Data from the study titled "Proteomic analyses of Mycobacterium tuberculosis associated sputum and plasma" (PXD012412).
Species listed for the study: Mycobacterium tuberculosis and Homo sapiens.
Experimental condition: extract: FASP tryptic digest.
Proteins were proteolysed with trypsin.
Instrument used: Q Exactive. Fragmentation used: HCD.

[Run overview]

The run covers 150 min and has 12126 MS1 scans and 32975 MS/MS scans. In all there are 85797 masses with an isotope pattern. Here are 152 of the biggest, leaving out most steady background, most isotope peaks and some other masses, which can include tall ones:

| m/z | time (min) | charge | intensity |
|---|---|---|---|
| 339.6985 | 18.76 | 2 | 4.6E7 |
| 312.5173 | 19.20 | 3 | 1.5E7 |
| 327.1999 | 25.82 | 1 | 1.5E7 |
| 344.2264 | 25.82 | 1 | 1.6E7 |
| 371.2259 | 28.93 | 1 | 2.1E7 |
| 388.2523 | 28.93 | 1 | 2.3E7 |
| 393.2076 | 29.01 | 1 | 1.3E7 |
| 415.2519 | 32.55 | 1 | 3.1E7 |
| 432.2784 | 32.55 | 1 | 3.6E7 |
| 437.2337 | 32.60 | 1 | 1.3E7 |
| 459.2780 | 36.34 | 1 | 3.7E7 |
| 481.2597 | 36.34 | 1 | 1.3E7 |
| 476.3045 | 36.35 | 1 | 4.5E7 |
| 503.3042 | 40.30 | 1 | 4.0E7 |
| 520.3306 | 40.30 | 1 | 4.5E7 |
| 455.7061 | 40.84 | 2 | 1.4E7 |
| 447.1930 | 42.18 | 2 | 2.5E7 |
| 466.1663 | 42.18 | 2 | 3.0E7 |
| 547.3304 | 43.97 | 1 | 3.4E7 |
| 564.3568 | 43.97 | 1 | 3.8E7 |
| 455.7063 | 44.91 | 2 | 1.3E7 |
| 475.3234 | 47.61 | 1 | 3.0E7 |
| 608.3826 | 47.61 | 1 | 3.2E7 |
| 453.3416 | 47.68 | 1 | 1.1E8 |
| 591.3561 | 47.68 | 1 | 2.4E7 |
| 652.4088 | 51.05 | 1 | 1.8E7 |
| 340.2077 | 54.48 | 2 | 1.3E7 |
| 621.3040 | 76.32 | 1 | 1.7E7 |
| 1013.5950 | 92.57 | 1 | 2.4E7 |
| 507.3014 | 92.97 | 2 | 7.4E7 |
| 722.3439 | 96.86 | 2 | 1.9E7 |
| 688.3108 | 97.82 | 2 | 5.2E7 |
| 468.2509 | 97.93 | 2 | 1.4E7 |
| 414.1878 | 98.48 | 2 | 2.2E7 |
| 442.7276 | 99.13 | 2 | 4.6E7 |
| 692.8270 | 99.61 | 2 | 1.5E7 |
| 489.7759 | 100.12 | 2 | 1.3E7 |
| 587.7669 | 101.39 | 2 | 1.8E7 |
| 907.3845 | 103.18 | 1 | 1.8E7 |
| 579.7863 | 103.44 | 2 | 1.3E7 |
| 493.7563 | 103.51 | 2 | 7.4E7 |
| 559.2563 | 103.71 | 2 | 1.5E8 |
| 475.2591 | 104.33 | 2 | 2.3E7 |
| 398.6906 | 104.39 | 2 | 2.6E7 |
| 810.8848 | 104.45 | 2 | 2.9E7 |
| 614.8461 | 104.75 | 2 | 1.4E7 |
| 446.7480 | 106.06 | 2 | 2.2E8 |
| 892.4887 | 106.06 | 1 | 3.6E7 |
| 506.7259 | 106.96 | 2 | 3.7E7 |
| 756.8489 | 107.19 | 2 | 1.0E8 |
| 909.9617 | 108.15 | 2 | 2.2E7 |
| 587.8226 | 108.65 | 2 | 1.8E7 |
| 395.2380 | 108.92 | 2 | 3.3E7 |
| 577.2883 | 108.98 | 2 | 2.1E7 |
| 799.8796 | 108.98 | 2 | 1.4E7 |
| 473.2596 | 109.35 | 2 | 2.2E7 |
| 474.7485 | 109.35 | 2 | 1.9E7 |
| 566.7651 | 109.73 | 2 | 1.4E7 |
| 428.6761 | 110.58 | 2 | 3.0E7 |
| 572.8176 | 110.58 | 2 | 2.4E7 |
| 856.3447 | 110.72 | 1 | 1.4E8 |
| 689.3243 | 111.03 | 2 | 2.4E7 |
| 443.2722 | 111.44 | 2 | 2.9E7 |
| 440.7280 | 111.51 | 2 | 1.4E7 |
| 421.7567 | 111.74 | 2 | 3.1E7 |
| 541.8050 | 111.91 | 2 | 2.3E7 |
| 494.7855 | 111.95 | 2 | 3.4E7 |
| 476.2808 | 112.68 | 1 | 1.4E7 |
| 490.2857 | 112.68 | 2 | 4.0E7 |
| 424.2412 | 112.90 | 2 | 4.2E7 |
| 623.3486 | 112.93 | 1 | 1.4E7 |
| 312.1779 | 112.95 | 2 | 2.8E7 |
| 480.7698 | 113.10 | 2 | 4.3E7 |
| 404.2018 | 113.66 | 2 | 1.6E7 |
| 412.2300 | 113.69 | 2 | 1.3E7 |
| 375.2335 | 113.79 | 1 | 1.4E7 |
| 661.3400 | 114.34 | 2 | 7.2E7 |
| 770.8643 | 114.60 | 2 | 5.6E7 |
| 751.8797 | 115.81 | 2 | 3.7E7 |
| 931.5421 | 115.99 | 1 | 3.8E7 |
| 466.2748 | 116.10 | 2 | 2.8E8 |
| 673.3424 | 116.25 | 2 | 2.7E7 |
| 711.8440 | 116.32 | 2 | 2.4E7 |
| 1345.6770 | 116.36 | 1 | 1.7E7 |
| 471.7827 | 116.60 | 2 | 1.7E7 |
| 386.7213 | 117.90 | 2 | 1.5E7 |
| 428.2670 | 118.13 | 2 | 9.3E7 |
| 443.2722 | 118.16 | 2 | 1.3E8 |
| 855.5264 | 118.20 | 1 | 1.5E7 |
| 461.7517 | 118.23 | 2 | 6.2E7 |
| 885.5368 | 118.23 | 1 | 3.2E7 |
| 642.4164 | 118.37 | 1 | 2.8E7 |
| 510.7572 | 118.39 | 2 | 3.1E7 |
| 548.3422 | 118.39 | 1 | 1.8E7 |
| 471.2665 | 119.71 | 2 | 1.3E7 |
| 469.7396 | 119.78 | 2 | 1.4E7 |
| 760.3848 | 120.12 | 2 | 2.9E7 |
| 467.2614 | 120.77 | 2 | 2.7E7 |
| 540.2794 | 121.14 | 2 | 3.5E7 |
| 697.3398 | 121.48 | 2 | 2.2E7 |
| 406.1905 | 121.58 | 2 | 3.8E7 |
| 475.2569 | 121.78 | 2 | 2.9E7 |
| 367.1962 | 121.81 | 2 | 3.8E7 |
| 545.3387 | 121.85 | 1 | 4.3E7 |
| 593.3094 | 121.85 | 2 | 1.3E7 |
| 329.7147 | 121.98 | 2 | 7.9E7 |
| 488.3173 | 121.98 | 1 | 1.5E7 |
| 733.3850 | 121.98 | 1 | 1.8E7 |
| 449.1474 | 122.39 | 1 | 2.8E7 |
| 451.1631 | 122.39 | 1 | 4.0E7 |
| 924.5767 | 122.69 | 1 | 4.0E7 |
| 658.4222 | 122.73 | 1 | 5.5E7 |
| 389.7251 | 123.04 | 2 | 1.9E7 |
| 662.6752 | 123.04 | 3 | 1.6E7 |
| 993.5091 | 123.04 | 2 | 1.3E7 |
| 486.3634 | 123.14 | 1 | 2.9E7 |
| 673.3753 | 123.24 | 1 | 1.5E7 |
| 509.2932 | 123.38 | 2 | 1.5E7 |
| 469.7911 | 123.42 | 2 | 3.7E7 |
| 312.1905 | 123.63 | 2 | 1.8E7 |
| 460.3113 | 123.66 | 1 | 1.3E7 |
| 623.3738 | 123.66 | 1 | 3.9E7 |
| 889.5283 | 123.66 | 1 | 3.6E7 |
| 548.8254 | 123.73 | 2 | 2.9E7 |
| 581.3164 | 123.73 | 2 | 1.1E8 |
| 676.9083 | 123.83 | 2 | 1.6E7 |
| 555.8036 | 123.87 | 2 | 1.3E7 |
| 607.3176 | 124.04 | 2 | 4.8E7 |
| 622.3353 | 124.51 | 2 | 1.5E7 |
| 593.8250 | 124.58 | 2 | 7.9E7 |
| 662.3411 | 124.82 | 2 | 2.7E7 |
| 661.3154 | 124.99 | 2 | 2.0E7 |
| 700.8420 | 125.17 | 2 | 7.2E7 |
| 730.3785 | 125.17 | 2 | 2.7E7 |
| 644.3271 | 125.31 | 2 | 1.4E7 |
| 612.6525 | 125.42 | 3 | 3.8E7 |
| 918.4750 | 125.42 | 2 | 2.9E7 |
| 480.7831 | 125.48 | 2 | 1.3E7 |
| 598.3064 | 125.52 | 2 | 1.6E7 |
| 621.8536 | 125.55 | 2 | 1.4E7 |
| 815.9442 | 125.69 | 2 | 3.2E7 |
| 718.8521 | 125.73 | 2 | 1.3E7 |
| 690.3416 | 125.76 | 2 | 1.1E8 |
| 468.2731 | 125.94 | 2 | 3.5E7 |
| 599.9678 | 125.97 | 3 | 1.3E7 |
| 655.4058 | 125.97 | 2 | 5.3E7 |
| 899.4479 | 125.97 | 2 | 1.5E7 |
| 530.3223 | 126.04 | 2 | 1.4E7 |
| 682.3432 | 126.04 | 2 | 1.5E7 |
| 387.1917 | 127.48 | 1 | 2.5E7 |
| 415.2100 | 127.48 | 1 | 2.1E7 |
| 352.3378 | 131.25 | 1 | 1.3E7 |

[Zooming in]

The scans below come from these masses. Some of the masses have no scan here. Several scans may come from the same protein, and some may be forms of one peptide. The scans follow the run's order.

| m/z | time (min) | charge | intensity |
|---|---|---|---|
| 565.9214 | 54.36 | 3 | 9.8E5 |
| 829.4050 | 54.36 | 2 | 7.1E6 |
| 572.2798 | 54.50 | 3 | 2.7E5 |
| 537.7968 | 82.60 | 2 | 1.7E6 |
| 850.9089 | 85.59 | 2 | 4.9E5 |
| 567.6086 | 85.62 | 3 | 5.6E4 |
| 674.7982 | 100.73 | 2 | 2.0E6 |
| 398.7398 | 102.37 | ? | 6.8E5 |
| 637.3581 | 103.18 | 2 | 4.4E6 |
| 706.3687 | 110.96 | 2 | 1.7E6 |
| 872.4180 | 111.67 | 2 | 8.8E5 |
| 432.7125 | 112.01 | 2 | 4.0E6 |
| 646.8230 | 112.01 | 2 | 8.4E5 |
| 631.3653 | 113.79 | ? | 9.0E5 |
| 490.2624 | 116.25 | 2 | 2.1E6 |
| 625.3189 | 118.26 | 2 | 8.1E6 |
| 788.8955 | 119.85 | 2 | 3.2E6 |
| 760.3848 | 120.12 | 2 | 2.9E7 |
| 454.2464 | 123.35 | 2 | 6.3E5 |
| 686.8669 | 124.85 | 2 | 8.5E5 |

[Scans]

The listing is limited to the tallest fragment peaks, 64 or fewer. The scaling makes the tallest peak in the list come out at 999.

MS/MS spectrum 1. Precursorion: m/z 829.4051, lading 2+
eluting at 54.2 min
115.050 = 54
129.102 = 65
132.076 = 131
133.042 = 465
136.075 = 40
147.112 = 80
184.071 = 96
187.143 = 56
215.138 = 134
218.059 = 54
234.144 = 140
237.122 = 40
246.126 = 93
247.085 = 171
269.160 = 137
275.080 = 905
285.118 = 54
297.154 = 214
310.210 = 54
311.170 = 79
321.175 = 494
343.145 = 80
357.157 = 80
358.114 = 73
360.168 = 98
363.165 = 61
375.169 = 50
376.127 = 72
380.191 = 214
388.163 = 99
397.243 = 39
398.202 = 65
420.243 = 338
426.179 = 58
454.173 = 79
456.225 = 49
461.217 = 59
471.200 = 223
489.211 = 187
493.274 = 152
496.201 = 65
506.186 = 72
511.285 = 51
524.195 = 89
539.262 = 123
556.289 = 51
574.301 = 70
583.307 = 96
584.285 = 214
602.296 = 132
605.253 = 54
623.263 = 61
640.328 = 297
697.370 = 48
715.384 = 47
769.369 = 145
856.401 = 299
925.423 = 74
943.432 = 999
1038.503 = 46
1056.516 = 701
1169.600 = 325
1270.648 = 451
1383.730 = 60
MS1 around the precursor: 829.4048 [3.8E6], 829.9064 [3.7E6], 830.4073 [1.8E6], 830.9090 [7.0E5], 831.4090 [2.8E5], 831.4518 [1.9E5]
Ranked matches:
#1 GGC(cam)ITLISSEGYVSSK	very high
Protein: Polymeric immunoglobulin receptor (PIGR, P01833)
Fragment ions: y1 147.11, y2 234.14, y3 321.18, y4 420.24, y5 583.31, y6 640.33, y7 769.37, y8 856.40, y9 943.43, y10 1056.52, y11 1169.60, y12 1270.65, y13 1383.73, b2 115.05, b3 275.08, b4 388.16, b5 489.21, b6 602.30, b7 715.38, y1-H2O 129.10, y9-H2O 925.42, y10-H2O 1038.50, b5-H2O 471.20, b6-H2O 584.29, b7-H2O 697.37, a3 247.09, a4 360.17, a5 461.22, a6 574.30, int IT-CO 187.14, int IT 215.14, int GC(cam) 218.06, int C(cam)IT-H2O 357.16, int C(cam)IT 375.17, imm C(cam) 133.04, imm Y 136.08

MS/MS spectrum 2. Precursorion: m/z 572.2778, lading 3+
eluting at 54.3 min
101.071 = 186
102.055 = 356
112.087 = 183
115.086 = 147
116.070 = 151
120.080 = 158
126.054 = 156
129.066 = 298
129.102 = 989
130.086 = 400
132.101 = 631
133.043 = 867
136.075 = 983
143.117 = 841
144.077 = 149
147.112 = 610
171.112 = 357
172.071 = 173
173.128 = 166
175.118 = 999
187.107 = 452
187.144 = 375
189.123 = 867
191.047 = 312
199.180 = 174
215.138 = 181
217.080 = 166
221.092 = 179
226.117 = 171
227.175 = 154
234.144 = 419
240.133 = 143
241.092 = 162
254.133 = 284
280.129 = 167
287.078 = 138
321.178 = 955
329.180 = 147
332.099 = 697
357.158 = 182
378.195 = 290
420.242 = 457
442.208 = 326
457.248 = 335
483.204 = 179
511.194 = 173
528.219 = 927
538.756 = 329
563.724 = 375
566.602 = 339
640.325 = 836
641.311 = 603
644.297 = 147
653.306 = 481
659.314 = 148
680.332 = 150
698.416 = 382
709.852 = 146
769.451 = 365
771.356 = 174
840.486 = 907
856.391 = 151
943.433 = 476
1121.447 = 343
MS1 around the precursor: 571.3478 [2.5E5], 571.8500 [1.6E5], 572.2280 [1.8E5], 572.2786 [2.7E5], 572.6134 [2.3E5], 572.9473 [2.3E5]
Compared with scan 1, this peptide measures about 57.02 Da heavier. The peaks in common include that scan's y1, y2, y3, y4, y6, y8 and y9. Moved by the same mass: that scan's b2 to 172.07, b3 to 332.10, b6 to 659.31.
Ranked matches:
#1 (cam)-GGC(cam)ITLISSEGYVSSK	moderate
Protein: Polymeric immunoglobulin receptor (PIGR, P01833), if the peptide is right
Fragment ions: y1 147.11, y2 234.14, y3 321.18, y4 420.24, y6 640.33, y8 856.39, y9 943.43, b2 172.07, b3 332.10, b6 659.31, y1-H2O 129.10, y1-NH3 130.09, b5-H2O 528.22, a2 144.08, precursor-NH3+++ 566.60, imm E 102.06, imm C(cam) 133.04, imm Y 136.08

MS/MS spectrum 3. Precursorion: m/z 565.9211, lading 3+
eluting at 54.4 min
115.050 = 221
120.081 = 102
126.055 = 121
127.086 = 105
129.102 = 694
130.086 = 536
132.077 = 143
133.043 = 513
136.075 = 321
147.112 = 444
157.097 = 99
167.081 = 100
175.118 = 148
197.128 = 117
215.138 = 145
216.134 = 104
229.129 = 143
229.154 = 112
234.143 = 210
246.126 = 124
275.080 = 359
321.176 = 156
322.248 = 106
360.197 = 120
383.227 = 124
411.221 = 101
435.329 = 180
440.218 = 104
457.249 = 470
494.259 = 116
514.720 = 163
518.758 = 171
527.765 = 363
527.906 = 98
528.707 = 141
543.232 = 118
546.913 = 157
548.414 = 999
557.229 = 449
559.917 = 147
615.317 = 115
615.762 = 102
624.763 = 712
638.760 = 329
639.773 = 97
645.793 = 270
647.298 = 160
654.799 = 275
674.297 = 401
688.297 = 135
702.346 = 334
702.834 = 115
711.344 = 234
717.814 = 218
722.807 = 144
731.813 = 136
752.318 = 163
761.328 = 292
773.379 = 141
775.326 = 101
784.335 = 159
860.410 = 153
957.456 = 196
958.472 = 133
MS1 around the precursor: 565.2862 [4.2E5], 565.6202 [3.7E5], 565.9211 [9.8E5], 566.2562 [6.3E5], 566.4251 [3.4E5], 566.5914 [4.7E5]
Ranked matches:
#1 GGC(cam)ITLISSEGYVSSK, carrying a calcium ion in place of two protons (+37.947 Da) at an undetermined site	low
Protein: Polymeric immunoglobulin receptor (PIGR, P01833), if the peptide is right
Fragment ions: y1 147.11, y2 234.14, y3 321.18, y12++ 654.80, y13++ 711.34, y14+++ 527.91, y15+++ 546.91, b2 115.05, b3 275.08, y1-H2O 129.10, y1-NH3 130.09, y2-H2O 216.13, y12-H2O++ 645.79, y13-NH3++ 702.83, precursor-H2O+++ 559.92, imm C(cam) 133.04, imm Y 136.08

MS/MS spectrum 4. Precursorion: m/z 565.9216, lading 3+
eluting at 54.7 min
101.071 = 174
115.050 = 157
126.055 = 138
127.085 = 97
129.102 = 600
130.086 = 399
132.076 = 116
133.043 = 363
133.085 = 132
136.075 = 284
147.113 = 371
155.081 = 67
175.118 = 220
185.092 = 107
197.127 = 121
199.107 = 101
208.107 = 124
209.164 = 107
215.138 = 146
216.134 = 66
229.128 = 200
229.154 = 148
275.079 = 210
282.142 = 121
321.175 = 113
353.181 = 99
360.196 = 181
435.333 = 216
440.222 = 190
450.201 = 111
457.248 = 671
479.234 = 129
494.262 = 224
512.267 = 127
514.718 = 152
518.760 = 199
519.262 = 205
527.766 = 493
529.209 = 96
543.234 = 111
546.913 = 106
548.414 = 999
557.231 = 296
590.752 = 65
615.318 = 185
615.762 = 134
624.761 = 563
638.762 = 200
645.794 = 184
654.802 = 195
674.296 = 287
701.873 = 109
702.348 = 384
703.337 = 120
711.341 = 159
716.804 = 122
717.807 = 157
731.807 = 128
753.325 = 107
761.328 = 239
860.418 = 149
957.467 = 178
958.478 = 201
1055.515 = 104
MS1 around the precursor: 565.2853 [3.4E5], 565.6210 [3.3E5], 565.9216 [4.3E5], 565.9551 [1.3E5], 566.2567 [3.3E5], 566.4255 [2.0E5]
Ranked matches:
#1 GGC(cam)ITLISSEGYVSSK, carrying a calcium ion in place of two protons (+37.947 Da) at an undetermined site	very low
Protein: Polymeric immunoglobulin receptor (PIGR, P01833), if the peptide is right
Fragment ions: y1 147.11, y3 321.18, y12++ 654.80, y13++ 711.34, y15+++ 546.91, b2 115.05, b3 275.08, y1-H2O 129.10, y1-NH3 130.09, y2-H2O 216.13, y12-H2O++ 645.79, imm C(cam) 133.04, imm Y 136.08

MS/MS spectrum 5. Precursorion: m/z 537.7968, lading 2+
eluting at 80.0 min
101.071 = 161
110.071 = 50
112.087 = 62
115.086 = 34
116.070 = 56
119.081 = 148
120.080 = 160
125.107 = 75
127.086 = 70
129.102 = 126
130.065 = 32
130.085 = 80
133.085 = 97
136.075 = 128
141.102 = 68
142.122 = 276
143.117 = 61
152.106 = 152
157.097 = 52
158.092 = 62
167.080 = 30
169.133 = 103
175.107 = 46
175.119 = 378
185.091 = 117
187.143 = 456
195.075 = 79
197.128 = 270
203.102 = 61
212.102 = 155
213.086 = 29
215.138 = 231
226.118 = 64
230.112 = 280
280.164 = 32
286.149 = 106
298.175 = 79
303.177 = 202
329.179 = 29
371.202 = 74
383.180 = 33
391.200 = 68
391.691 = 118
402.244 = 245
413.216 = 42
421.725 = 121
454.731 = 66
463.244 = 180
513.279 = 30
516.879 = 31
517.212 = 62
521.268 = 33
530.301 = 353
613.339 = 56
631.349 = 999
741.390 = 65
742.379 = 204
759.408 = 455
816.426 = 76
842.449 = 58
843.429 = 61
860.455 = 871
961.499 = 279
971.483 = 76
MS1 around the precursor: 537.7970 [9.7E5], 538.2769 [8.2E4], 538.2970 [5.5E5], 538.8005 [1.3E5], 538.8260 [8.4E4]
Ranked matches:
#1 LTTQTQVQR	very high
Protein: Cysteine-rich secretory protein 3 (CRISP3, P54108)
Fragment ions: y1 175.12, y2 303.18, y3 402.24, y4 530.30, y5 631.35, y6 759.41, y7 860.46, y8 961.50, b2 215.14, y1-NH3 158.09, y2-NH3 286.15, y4-NH3 513.28, y5-H2O 613.34, y6-H2O 741.39, y6-NH3 742.38, y6-H2O++ 371.20, y7-H2O 842.45, y7-NH3 843.43, y7-H2O++ 421.73, b2-H2O 197.13, b3-H2O 298.18, a2 187.14, int TT-CO 175.11, int TT-H2O 185.09, int TT 203.10, int TQ-H2O 212.10, int TQ 230.11, int TQV 329.18, imm Q 101.07, imm R-NH3 112.09

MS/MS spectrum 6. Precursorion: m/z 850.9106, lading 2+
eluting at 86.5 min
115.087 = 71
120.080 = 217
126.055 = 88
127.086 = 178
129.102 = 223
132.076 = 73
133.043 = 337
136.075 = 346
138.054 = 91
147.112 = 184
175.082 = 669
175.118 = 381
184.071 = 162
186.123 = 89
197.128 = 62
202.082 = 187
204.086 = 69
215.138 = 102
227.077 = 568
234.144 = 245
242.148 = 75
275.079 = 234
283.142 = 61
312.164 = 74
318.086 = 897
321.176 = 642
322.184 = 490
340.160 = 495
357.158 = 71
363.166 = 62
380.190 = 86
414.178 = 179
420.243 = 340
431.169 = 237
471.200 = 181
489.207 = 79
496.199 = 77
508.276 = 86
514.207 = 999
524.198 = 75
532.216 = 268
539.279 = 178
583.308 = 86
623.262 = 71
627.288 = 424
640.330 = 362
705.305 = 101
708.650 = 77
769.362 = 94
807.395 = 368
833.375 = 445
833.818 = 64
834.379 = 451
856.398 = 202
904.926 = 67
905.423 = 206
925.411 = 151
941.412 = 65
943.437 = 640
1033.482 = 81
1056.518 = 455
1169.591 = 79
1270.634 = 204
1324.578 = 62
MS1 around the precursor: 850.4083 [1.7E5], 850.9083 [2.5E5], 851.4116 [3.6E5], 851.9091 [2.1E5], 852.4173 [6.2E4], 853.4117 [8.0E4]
Relative to scan 1, this peptide measures about 43.01 Da heavier. The peaks in common include scan 1's y4, y5, y6, y7, y8, y9, y10 and y11. Moved by the same mass: scan 1's b3 to 318.09, b4 to 431.17, b5 to 532.22.
Ranked matches:
#1 (carb)-GGC(cam)ITLISSEGYVSSK	high
Protein: Polymeric immunoglobulin receptor (PIGR, P01833)
Fragment ions: y1 147.11, y2 234.14, y3 321.18, y4 420.24, y5 583.31, y6 640.33, y7 769.36, y8 856.40, y9 943.44, y10 1056.52, y11 1169.59, b3 318.09, b4 431.17, b5 532.22, y1-H2O 129.10, b5-H2O 514.21, b6-H2O 627.29, int IT-H2O 197.13, int IT 215.14, imm C(cam) 133.04, imm Y 136.08

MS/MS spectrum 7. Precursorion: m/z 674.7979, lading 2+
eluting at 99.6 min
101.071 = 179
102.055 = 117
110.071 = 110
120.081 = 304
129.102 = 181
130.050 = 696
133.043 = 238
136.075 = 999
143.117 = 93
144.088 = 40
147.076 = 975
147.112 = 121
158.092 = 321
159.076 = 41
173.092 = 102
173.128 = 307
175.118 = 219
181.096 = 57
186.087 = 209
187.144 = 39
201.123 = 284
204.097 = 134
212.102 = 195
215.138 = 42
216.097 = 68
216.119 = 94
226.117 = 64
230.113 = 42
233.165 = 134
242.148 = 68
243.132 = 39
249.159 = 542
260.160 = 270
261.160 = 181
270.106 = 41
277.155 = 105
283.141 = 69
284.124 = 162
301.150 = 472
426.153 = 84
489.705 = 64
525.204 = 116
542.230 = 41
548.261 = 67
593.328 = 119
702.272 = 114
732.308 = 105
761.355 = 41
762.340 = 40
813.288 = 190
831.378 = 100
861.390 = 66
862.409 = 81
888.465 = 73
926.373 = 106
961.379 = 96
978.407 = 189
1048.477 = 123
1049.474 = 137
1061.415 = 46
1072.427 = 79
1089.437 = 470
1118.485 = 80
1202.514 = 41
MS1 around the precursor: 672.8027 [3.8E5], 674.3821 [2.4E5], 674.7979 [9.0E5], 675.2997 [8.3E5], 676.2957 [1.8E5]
Ranked matches:
#1 YLC(cam)GAHSDGQLQ	low
Protein: Polymeric immunoglobulin receptor (PIGR, P01833), if the peptide is right
Fragment ions: y1 147.08, y2 260.16, b2 277.16, b9 961.38, b10 1089.44, b11 1202.51, y1-NH3 130.05, y2-H2O 242.15, y2-NH3 243.13, a2 249.16, int GQ-CO 158.09, int GQ 186.09, int C(cam)GAH 426.15, imm Q 101.07, imm H 110.07, imm C(cam) 133.04, imm Y 136.08

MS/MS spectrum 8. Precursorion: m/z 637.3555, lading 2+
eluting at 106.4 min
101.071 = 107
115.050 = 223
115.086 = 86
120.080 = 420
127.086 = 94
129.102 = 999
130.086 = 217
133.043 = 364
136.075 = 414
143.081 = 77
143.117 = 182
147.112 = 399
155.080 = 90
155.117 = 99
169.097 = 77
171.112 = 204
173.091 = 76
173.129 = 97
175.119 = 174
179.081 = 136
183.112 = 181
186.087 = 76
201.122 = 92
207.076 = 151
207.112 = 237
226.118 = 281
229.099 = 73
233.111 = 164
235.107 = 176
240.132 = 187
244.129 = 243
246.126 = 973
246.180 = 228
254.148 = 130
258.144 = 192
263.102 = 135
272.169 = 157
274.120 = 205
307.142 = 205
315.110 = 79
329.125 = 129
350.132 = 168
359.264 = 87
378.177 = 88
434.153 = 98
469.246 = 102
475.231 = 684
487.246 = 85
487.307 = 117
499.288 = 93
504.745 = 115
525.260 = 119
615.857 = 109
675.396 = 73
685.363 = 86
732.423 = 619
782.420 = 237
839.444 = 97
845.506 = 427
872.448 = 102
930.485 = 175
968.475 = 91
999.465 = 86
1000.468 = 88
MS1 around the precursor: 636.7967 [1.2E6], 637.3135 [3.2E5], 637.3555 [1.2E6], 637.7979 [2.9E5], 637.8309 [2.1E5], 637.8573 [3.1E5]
Ranked matches:
#1 KEVANSTANLVK	moderate
Protein: Talin-1 (TLN1, Q9Y490) (or a close relative), if the peptide is right
Fragment ions: y1 147.11, y2 246.18, y3 359.26, y7 732.42, b2 258.14, y1-H2O 129.10, y1-NH3 130.09, b2-H2O 240.13, b5-NH3 525.26

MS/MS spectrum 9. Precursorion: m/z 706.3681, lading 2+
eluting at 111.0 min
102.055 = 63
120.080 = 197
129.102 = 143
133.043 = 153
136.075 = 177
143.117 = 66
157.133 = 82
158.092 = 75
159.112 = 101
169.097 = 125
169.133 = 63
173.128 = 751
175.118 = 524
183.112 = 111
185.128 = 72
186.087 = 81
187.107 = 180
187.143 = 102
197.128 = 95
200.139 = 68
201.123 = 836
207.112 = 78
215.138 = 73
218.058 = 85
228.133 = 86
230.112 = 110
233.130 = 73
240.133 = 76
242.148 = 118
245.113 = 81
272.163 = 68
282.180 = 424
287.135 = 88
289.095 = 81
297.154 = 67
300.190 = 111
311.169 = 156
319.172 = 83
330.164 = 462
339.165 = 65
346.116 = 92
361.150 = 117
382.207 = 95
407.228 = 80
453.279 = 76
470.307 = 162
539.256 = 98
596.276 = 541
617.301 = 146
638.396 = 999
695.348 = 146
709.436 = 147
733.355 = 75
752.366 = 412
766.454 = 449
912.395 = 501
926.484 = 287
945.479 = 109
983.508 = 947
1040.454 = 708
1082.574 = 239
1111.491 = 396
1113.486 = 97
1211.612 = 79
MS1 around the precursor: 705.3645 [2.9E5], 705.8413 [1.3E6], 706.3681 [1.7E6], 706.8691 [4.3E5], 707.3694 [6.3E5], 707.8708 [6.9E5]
Ranked matches:
#1 SLEVGC(cam)GAPAPVVR	very high
Protein: Lactoperoxidase (LPO, P22079)
Fragment ions: y1 175.12, y4 470.31, y6 638.40, y7 709.44, y8 766.45, y9 926.48, y10 983.51, y11 1082.57, y12 1211.61, b2 201.12, b3 330.16, y1-NH3 158.09, y4-NH3 453.28, b2-H2O 183.11, a2 173.13, int AP 169.10, int PV-CO 169.13, int PV 197.13, int GC(cam) 218.06, int APA 240.13, int C(cam)GA 289.10, int GAPA 297.15, int GC(cam)GA 346.12, imm E 102.06, imm C(cam) 133.04

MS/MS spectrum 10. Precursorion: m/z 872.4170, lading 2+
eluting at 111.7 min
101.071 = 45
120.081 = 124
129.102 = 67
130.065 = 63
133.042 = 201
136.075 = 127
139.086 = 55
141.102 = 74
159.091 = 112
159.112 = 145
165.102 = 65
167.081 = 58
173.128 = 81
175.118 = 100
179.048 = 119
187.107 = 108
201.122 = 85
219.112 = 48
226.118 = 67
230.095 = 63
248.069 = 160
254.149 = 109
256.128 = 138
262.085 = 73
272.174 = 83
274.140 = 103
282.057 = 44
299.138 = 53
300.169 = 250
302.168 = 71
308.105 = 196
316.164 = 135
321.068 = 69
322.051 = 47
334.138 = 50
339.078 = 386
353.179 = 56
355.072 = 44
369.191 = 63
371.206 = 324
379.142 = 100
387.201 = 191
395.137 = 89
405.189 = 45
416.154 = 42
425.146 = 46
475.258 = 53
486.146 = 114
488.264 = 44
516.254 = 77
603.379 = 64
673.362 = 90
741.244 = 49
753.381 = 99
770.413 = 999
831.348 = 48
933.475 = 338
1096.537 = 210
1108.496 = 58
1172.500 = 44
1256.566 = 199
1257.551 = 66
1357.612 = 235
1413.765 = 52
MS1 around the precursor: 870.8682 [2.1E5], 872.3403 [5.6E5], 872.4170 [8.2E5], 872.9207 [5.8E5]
Ranked matches:
#1 SVSITC(cam)YYPPTSVNR	very high
Protein: Polymeric immunoglobulin receptor (PIGR, P01833)
Fragment ions: y1 175.12, y4 475.26, y6 673.36, y7 770.41, y8 933.48, y9 1096.54, y10 1256.57, y11 1357.61, b2 187.11, b3 274.14, b5 488.26, y3-NH3 371.21, y7-NH3 753.38, b3-H2O 256.13, a2 159.11, int SI-CO 173.13, int SI 201.12, int TC(cam) 262.09, int SIT 302.17, int TC(cam)Y 425.15, imm C(cam) 133.04, imm Y 136.08

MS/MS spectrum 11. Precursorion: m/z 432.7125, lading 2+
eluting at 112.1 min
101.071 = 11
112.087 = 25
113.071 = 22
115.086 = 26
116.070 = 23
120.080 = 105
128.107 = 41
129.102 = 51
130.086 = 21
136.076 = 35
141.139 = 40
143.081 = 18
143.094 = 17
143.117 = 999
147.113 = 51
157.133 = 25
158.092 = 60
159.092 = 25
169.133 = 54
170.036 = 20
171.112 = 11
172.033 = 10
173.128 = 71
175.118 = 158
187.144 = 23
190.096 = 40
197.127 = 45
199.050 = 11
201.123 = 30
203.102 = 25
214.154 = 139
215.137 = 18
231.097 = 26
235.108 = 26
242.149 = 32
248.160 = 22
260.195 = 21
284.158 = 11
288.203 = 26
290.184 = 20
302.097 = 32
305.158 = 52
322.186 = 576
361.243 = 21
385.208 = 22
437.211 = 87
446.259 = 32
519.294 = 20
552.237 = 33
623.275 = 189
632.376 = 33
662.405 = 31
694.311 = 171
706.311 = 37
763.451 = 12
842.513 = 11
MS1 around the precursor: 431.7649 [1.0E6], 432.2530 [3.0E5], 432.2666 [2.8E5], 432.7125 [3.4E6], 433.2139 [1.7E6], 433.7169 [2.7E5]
Ranked matches:
#1 IQADDFR	very high
Protein: Mucin-5AC (MUC5AC, P98088)
Fragment ions: y1 175.12, y2 322.19, y3 437.21, y4 552.24, y5 623.28, b2 242.15, y1-NH3 158.09, y2-NH3 305.16, a2 214.15, int ADD 302.10, imm Q 101.07, imm R-NH3 112.09, imm F 120.08

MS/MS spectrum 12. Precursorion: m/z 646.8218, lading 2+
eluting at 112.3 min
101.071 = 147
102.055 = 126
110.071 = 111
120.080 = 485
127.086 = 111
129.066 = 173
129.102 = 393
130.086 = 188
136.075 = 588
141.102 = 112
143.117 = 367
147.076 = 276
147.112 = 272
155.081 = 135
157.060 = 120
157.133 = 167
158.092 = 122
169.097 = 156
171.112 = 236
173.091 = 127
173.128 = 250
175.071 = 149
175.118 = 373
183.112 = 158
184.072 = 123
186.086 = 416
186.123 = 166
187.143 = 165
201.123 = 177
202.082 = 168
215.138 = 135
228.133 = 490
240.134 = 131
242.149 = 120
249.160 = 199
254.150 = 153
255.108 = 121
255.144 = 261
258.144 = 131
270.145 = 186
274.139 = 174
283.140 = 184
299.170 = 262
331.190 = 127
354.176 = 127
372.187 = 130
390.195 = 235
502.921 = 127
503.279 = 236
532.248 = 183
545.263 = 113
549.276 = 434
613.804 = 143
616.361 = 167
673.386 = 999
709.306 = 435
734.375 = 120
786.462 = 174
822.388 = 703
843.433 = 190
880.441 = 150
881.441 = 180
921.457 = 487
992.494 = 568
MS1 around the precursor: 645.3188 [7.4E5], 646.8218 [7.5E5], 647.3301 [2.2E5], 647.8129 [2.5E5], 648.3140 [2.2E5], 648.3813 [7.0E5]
Ranked matches:
#1 GGSVAVLC(cam)PYNR	very high
Protein: Polymeric immunoglobulin receptor (PIGR, P01833)
Fragment ions: y1 175.12, y4 549.28, y5 709.31, y6 822.39, y7 921.46, y8 992.49, b3 202.08, b5 372.19, y1-NH3 158.09, y4-NH3 532.25, b3-H2O 184.07, b4-H2O 283.14, b5-H2O 354.18, int SVA-H2O 240.13, int SVA 258.14, imm Y 136.08

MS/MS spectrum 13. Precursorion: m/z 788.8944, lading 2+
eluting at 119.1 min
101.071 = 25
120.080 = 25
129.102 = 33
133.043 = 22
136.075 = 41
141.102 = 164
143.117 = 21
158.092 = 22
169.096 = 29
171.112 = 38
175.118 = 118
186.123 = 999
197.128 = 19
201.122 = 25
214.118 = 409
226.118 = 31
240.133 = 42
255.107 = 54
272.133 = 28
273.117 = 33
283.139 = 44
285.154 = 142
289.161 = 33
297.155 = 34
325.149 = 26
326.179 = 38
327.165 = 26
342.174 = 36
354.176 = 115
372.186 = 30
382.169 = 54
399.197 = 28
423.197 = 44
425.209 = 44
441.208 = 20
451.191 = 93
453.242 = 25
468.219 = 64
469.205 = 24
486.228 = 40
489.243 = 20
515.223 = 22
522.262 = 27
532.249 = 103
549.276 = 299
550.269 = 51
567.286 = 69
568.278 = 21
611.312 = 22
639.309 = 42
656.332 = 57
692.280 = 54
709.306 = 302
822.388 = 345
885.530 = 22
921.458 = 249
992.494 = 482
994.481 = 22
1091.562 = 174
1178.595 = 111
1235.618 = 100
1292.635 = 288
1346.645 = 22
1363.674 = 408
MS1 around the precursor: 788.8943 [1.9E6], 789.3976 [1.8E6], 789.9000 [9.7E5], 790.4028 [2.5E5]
Compared with scan 12, this peptide measures about 284.15 Da heavier. Recurring here: scan 12's y1, y4, y5, y6, y7 and y8. Shifted by that mass: that scan's b3 to 486.23 (b6 here), b5 to 656.33 (b8 here).
Ranked matches:
#1 (cam)-GVAGGSVAVLC(cam)PYNR	low
Protein: Polymeric immunoglobulin receptor (PIGR, P01833), if the peptide is right
Fragment ions: y1 175.12, y2 289.16, y4 549.28, y5 709.31, y6 822.39, y7 921.46, y8 992.49, y9 1091.56, y10 1178.60, y11 1235.62, y12 1292.64, y13 1363.67, b2 214.12, b3 285.15, b4 342.17, b5 399.20, b6 486.23, b8 656.33, y1-NH3 158.09, y2-NH3 272.13, y4-NH3 532.25, y5-NH3 692.28, y13-NH3 1346.65, b6-H2O 468.22, b7-H2O 567.29, a2 186.12, int VA-CO 143.12, int VA 171.11, int AGGS 273.12, imm C(cam) 133.04, imm Y 136.08

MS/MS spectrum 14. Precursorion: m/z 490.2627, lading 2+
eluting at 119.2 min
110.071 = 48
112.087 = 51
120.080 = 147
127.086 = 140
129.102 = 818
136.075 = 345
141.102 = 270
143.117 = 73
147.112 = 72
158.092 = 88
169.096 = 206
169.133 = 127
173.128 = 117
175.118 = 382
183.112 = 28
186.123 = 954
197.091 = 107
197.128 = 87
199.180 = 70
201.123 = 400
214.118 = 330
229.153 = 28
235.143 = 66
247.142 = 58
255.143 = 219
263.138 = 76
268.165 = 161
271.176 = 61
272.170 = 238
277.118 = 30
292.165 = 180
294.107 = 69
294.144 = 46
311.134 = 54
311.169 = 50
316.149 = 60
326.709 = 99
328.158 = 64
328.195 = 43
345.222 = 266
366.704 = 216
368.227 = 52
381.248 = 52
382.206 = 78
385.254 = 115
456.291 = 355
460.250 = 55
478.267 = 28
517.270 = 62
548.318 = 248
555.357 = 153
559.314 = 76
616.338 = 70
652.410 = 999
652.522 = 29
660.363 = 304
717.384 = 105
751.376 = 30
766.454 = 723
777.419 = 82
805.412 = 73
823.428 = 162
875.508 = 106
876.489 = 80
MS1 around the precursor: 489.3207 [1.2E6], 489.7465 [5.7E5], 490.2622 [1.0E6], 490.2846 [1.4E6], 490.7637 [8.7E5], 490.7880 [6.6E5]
Ranked matches:
#1 (cam)-VYTVDLGR	low
Protein: Polymeric immunoglobulin receptor (PIGR, P01833), if the peptide is right
Fragment ions: y1 175.12, y3 345.22, y4 460.25, y5 559.31, y6 660.36, y7 823.43, b7 805.41, y1-NH3 158.09, y3-NH3 328.20, a1 129.10, a2 292.17, int TVD 316.15, imm R-NH3 112.09, imm Y 136.08

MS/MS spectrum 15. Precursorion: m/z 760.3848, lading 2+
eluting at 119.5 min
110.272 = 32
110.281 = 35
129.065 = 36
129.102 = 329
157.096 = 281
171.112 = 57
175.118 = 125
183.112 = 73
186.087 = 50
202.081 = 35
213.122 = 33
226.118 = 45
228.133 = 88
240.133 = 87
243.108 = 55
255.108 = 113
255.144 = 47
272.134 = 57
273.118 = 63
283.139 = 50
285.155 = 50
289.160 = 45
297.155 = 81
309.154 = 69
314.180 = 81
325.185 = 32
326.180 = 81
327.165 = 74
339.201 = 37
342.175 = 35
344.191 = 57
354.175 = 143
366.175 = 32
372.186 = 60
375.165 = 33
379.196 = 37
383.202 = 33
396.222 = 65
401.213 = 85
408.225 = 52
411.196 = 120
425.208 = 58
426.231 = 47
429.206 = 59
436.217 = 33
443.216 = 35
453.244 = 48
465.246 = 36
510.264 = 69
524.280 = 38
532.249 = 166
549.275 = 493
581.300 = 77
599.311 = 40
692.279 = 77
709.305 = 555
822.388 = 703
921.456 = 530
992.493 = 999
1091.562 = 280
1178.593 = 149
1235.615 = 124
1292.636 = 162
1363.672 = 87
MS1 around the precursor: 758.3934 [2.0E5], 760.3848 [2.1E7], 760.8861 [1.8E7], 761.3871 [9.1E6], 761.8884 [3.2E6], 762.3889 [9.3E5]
Against scan 12, this peptide measures about 227.13 Da heavier. The peaks in common include scan 12's y1, y4, y5, y6, y7 and y8. Moved by the same mass: scan 12's b3 to 429.21 (b6 here), b5 to 599.31 (b8 here).
Ranked matches:
#1 GVAGGSVAVLC(cam)PYNR	very high
Protein: Polymeric immunoglobulin receptor (PIGR, P01833)
Fragment ions: y1 175.12, y2 289.16, y4 549.28, y5 709.31, y6 822.39, y7 921.46, y8 992.49, y9 1091.56, y10 1178.59, y11 1235.62, y12 1292.64, y13 1363.67, b2 157.10, b3 228.13, b4 285.16, b5 342.18, b6 429.21, b8 599.31, y2-NH3 272.13, y4-NH3 532.25, y5-NH3 692.28, b6-H2O 411.20, b7-H2O 510.26, b8-H2O 581.30, a2 129.10, a5 314.18, a6 401.21, int AG 129.07, int VA 171.11, int AGG 186.09, int GGS 202.08, int AGGS 273.12, int PYN 375.17

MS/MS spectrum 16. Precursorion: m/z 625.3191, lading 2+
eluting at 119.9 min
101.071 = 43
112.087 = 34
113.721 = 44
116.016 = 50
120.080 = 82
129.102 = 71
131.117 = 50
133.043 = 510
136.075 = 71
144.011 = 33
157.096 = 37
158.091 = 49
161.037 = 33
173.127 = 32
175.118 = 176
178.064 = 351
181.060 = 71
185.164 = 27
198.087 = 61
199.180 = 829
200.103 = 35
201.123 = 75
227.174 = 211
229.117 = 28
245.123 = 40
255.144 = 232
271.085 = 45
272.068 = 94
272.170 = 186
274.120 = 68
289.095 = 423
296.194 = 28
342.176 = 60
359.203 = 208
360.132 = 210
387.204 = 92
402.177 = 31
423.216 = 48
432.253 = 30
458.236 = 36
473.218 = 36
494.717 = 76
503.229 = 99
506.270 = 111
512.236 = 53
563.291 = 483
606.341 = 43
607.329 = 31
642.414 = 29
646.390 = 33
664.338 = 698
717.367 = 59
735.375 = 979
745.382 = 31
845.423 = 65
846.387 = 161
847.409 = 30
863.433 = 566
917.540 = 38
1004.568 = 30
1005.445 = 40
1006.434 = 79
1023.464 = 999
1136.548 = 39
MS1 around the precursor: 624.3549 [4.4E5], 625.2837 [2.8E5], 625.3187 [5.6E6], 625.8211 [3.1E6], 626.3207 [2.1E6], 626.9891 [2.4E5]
Ranked matches:
#1 LIC(cam)QATGFSPR	very high
Protein: Immunoglobulin heavy constant mu (IGHM, P01871) (or a close relative)
Fragment ions: y1 175.12, y2 272.17, y3 359.20, y4 506.27, y5 563.29, y6 664.34, y7 735.38, y8 863.43, y9 1023.46, y9++ 512.24, y10 1136.55, b2 227.17, b3 387.20, y1-NH3 158.09, y2-NH3 255.14, y3-NH3 342.18, y7-H2O 717.37, y8-H2O 845.42, y8-H2O++ 423.22, y9-H2O 1005.45, y9-NH3 1006.43, y9-H2O++ 503.23, a2 199.18, int QA 200.10, int IC(cam) 274.12, int C(cam)Q 289.10, int C(cam)QA 360.13, int IC(cam)Q 402.18, int IC(cam)QA 473.22, imm Q 101.07, imm R-NH3 112.09, imm F 120.08, imm C(cam) 133.04

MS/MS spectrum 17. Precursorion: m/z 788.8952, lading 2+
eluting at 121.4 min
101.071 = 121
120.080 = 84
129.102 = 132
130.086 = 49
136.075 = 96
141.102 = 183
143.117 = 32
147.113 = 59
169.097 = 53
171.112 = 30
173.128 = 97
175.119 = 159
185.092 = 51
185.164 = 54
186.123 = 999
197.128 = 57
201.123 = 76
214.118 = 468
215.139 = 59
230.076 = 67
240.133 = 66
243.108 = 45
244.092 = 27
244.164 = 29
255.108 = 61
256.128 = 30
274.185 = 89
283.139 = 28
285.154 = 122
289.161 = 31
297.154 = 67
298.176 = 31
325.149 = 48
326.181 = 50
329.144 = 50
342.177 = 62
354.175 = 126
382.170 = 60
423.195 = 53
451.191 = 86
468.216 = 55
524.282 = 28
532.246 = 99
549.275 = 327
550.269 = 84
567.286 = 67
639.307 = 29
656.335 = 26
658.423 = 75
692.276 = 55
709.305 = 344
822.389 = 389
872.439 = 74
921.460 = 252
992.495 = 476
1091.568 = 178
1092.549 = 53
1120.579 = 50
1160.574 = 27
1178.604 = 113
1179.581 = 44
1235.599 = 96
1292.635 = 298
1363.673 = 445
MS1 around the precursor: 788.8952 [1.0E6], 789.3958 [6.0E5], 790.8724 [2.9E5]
Ranked matches:
#1 (cam)-GVAGGSVAVLC(cam)PYNR	low
Protein: Polymeric immunoglobulin receptor (PIGR, P01833), if the peptide is right
Fragment ions: y1 175.12, y2 289.16, y4 549.28, y5 709.31, y6 822.39, y7 921.46, y8 992.50, y9 1091.57, y10 1178.60, y12 1292.64, y13 1363.67, b2 214.12, b3 285.15, b4 342.18, b8 656.34, y4-NH3 532.25, y5-NH3 692.28, y10-H2O 1160.57, b6-H2O 468.22, b7-H2O 567.29, a2 186.12, int VA-CO 143.12, int VA 171.11, imm Y 136.08

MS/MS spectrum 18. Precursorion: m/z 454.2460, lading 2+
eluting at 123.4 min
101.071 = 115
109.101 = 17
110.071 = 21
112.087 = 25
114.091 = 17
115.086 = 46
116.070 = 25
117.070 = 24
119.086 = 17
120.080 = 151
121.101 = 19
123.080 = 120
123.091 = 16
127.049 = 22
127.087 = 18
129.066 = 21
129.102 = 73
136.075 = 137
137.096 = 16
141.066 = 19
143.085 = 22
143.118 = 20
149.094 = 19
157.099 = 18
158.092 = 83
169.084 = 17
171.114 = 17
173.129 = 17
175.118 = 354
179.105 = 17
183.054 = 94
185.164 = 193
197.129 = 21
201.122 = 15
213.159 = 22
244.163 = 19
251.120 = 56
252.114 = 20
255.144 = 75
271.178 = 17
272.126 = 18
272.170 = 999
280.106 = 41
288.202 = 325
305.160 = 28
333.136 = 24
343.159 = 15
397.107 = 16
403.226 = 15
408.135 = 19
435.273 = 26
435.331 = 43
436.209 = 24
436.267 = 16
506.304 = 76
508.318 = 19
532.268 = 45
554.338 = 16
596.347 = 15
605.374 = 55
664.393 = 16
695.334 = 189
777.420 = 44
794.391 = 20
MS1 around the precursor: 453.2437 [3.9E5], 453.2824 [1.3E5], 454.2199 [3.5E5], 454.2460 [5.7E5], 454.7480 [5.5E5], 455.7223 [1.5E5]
Ranked matches:
#1 LVYEDLR	very high
Protein: Polymeric immunoglobulin receptor (PIGR, P01833)
Fragment ions: y1 175.12, y2 288.20, y3 403.23, y4 532.27, y5 695.33, y6 794.39, b2 213.16, y1-NH3 158.09, y2-NH3 271.18, a2 185.16, int YED 408.14, imm R-NH3 112.09, imm Y 136.08

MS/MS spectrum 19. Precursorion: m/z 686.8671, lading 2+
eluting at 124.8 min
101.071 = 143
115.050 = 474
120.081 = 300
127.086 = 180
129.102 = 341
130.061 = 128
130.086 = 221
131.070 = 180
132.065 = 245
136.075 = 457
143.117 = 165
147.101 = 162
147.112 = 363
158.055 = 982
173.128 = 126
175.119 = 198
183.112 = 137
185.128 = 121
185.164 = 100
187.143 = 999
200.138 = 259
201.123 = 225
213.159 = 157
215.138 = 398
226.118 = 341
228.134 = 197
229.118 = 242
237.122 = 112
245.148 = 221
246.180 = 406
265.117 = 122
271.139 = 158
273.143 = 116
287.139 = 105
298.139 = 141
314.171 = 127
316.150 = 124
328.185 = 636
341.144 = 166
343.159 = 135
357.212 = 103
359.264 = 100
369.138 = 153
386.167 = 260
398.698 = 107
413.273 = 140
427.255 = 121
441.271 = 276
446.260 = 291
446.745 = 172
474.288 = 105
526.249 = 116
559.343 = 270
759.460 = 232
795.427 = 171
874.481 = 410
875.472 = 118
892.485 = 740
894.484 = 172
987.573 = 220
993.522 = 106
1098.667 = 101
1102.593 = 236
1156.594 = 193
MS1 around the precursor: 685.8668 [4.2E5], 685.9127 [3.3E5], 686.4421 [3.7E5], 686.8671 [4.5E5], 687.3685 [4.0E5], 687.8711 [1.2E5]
Ranked matches:
#1 (carb)-NLDLDSIIAEVK	high
Protein: Keratin, type II cytoskeletal 6A (KRT6A, P02538) (or a close relative), a common contaminant
Fragment ions: y1 147.11, y2 246.18, y4 446.26, y5 559.34, y7 759.46, y8 874.48, y9 987.57, y10 1102.59, b1 158.06, b2 271.14, b3 386.17, y1-H2O 129.10, y1-NH3 130.09, y3-H2O 357.21, b3-NH3 369.14, a1 130.06, int LDS-H2O 298.14, int IAE 314.17, int LDS 316.15, int IIAE 427.26

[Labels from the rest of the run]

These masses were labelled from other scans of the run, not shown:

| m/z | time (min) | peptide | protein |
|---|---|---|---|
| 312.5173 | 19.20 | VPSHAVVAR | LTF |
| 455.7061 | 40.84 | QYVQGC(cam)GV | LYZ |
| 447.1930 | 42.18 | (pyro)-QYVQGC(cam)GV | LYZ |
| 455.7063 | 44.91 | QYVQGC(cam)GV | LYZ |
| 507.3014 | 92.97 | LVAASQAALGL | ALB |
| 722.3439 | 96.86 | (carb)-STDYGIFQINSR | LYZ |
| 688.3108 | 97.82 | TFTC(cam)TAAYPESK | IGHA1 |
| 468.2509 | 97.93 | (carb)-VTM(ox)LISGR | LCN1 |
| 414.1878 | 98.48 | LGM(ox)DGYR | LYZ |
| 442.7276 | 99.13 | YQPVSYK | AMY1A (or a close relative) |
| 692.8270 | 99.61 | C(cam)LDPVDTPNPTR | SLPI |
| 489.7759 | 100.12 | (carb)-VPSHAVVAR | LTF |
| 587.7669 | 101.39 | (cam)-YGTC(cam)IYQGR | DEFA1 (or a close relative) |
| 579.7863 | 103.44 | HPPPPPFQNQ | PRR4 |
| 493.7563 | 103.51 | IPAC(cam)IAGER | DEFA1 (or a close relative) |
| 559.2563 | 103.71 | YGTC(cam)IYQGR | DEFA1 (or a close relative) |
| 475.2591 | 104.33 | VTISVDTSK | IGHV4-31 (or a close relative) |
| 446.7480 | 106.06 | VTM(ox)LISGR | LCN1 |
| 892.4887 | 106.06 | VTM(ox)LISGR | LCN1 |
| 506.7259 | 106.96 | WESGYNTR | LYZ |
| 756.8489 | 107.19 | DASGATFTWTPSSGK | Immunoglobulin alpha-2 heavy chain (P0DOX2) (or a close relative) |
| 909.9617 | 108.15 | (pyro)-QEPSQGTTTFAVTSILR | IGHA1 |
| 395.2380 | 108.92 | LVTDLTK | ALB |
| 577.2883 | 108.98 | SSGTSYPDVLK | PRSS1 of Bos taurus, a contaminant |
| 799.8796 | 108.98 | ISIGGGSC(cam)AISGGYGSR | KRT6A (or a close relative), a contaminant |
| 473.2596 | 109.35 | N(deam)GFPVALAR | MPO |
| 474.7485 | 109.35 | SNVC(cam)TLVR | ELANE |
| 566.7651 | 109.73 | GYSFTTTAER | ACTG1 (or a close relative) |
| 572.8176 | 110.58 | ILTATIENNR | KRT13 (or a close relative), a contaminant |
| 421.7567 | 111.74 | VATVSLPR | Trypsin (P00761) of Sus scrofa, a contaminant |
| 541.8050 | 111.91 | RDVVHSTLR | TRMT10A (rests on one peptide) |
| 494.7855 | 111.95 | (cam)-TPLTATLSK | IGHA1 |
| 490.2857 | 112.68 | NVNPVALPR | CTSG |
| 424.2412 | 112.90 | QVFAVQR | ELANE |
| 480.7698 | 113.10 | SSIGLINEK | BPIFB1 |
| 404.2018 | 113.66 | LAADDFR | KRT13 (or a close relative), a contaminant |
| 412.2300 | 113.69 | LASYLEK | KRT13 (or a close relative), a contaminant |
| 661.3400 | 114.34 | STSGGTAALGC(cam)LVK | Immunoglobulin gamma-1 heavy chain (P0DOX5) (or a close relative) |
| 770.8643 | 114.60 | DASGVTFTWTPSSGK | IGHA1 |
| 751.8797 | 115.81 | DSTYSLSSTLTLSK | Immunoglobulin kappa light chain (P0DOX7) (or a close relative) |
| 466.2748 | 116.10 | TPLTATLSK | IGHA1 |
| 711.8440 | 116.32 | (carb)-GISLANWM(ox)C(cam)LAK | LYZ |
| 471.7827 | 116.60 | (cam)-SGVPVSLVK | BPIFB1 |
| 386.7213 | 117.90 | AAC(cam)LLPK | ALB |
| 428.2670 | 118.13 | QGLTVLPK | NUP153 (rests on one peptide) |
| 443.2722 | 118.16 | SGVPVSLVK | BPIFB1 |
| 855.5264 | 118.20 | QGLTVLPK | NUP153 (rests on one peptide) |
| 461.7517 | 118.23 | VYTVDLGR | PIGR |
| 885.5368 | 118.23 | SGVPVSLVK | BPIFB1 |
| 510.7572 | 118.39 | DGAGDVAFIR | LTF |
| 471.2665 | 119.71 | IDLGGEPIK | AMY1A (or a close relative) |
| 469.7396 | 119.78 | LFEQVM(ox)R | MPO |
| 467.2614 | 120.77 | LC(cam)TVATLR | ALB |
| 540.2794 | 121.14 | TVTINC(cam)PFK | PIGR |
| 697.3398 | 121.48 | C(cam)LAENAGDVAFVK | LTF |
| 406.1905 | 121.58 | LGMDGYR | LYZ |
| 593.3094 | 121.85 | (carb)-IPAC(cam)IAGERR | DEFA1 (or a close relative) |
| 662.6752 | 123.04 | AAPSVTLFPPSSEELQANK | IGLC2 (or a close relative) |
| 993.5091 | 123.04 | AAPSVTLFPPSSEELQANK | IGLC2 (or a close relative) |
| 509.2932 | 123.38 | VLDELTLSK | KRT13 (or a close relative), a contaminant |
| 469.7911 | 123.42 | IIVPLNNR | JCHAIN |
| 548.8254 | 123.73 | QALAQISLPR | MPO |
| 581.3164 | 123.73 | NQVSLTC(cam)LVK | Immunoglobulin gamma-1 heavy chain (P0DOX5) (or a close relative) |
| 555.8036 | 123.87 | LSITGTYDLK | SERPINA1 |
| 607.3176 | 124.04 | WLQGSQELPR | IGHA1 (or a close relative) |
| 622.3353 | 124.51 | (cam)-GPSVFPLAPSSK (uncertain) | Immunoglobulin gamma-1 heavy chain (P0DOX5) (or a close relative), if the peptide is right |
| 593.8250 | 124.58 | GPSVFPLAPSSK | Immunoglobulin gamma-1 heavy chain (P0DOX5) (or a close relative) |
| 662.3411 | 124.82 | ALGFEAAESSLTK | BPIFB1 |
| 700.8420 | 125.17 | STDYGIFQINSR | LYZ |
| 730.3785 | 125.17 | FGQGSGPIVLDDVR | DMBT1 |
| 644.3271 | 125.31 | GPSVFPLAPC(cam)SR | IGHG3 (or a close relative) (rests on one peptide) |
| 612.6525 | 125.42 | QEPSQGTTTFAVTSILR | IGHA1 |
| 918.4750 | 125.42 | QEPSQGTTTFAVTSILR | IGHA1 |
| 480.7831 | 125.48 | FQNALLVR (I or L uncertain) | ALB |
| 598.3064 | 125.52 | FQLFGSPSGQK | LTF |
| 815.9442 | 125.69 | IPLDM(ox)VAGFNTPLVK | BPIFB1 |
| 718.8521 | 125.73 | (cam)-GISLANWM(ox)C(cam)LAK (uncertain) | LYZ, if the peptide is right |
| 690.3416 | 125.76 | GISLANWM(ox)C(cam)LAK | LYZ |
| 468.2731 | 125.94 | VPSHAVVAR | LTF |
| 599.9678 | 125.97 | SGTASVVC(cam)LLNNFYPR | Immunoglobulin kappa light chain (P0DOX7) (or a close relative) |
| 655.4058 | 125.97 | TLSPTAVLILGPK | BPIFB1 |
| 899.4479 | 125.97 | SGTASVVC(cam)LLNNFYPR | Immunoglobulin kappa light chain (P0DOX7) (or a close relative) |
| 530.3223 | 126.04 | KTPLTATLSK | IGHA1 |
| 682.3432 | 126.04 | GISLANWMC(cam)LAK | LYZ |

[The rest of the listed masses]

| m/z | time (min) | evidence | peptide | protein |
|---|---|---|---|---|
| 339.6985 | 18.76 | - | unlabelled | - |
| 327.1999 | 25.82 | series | probably a PEG-type polymer or detergent, one of a series with steps of C2H4O | - |
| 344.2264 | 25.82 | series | probably a PEG-type polymer or detergent, one of a series with steps of C2H4O | - |
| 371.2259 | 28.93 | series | probably a PEG-type polymer or detergent, one of a series with steps of C2H4O | - |
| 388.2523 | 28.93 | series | probably a PEG-type polymer or detergent, one of a series with steps of C2H4O | - |
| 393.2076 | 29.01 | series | probably a PEG-type polymer or detergent, one of a series with steps of C2H4O | - |
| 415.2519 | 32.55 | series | probably a PEG-type polymer or detergent, one of a series with steps of C2H4O | - |
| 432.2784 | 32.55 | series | probably a PEG-type polymer or detergent, one of a series with steps of C2H4O | - |
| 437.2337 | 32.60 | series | probably a PEG-type polymer or detergent, one of a series with steps of C2H4O | - |
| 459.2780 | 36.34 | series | probably a PEG-type polymer or detergent, one of a series with steps of C2H4O | - |
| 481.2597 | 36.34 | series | probably a PEG-type polymer or detergent, one of a series with steps of C2H4O | - |
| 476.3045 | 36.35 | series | probably a PEG-type polymer or detergent, one of a series with steps of C2H4O | - |
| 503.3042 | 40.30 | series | probably a PEG-type polymer or detergent, one of a series with steps of C2H4O | - |
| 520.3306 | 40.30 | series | probably a PEG-type polymer or detergent, one of a series with steps of C2H4O | - |
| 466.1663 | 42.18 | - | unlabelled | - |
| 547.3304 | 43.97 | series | probably a PEG-type polymer or detergent, one of a series with steps of C2H4O | - |
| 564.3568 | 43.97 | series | probably a PEG-type polymer or detergent, one of a series with steps of C2H4O | - |
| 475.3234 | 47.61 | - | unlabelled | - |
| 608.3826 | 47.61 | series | probably a PEG-type polymer or detergent, one of a series with steps of C2H4O | - |
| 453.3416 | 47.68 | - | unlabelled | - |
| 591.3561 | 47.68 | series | probably a PEG-type polymer or detergent, one of a series with steps of C2H4O | - |
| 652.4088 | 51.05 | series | probably a PEG-type polymer or detergent, one of a series with steps of C2H4O | - |
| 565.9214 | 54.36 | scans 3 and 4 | GGC(cam)ITLISSEGYVSSK plus a calcium ion in place of two protons (+37.947 Da), site not determined (only a guess) | PIGR, if the peptide is right |
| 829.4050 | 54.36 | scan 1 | GGC(cam)ITLISSEGYVSSK | PIGR |
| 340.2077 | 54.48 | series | probably a PEG-type polymer or detergent, one of a series with steps of C2H4O | - |
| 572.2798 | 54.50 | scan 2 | (cam)-GGC(cam)ITLISSEGYVSSK (uncertain) | PIGR, if the peptide is right |
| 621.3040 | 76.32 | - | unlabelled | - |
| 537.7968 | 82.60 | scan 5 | LTTQTQVQR | CRISP3 |
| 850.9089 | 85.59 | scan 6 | (carb)-GGC(cam)ITLISSEGYVSSK | PIGR |
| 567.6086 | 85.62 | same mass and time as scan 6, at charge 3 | (carb)-GGC(cam)ITLISSEGYVSSK | PIGR |
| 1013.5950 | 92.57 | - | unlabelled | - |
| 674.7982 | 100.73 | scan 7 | YLC(cam)GAHSDGQLQ (uncertain) | PIGR, if the peptide is right |
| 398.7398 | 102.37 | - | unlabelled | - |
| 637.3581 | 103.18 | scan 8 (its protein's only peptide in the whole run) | KEVANSTANLVK (uncertain) | TLN1 (or a close relative), if the peptide is right (rests on one peptide) |
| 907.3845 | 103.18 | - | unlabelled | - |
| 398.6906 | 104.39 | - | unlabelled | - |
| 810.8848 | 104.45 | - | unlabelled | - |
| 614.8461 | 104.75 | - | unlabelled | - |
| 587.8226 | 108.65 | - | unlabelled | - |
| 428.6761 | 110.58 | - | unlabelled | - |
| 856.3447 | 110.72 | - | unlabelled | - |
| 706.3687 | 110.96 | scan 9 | SLEVGC(cam)GAPAPVVR | LPO |
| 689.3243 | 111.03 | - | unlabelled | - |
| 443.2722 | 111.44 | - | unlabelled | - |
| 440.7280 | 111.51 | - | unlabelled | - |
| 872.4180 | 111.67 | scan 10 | SVSITC(cam)YYPPTSVNR | PIGR |
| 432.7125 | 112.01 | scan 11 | IQADDFR | MUC5AC |
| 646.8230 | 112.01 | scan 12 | GGSVAVLC(cam)PYNR | PIGR |
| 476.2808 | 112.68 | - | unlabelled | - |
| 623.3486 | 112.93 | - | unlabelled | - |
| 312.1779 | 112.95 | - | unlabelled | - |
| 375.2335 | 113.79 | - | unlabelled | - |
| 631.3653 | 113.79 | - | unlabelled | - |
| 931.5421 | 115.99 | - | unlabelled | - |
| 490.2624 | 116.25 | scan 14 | (cam)-VYTVDLGR (only a guess) | PIGR, if the peptide is right |
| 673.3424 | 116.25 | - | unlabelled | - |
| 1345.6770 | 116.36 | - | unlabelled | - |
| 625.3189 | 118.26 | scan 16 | LIC(cam)QATGFSPR | IGHM (or a close relative) |
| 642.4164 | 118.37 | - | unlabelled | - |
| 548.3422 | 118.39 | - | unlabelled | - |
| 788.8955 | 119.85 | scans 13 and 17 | (cam)-GVAGGSVAVLC(cam)PYNR (uncertain) | PIGR, if the peptide is right |
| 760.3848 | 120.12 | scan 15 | GVAGGSVAVLC(cam)PYNR | PIGR |
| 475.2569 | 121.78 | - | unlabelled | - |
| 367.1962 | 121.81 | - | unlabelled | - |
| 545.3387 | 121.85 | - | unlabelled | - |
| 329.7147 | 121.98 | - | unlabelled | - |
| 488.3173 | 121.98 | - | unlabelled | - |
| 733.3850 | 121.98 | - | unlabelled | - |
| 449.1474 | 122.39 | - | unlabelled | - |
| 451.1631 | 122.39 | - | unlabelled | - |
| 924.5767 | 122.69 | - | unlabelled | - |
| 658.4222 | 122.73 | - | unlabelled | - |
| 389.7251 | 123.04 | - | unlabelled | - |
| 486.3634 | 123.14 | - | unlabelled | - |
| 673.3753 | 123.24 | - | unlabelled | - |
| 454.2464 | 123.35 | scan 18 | LVYEDLR | PIGR |
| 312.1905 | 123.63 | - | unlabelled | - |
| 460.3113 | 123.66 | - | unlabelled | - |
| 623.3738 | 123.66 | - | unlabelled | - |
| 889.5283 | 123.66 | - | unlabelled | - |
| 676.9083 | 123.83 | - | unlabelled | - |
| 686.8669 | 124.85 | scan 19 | (carb)-NLDLDSIIAEVK | KRT6A (or a close relative), a contaminant |
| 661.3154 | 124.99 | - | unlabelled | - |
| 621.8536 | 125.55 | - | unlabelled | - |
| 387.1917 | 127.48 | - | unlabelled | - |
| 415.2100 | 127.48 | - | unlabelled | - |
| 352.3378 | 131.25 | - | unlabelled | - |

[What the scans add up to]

- Scans 1, 6, 10, 12, 15 and 18: 5 peptides of Polymeric immunoglobulin receptor (PIGR, P01833). These scans cover residues 35-49, 62-77, 244-250 and 361-375 of its 764 residues. Scans 2, 3, 4, 7, 13, 14 and 17 may belong here too.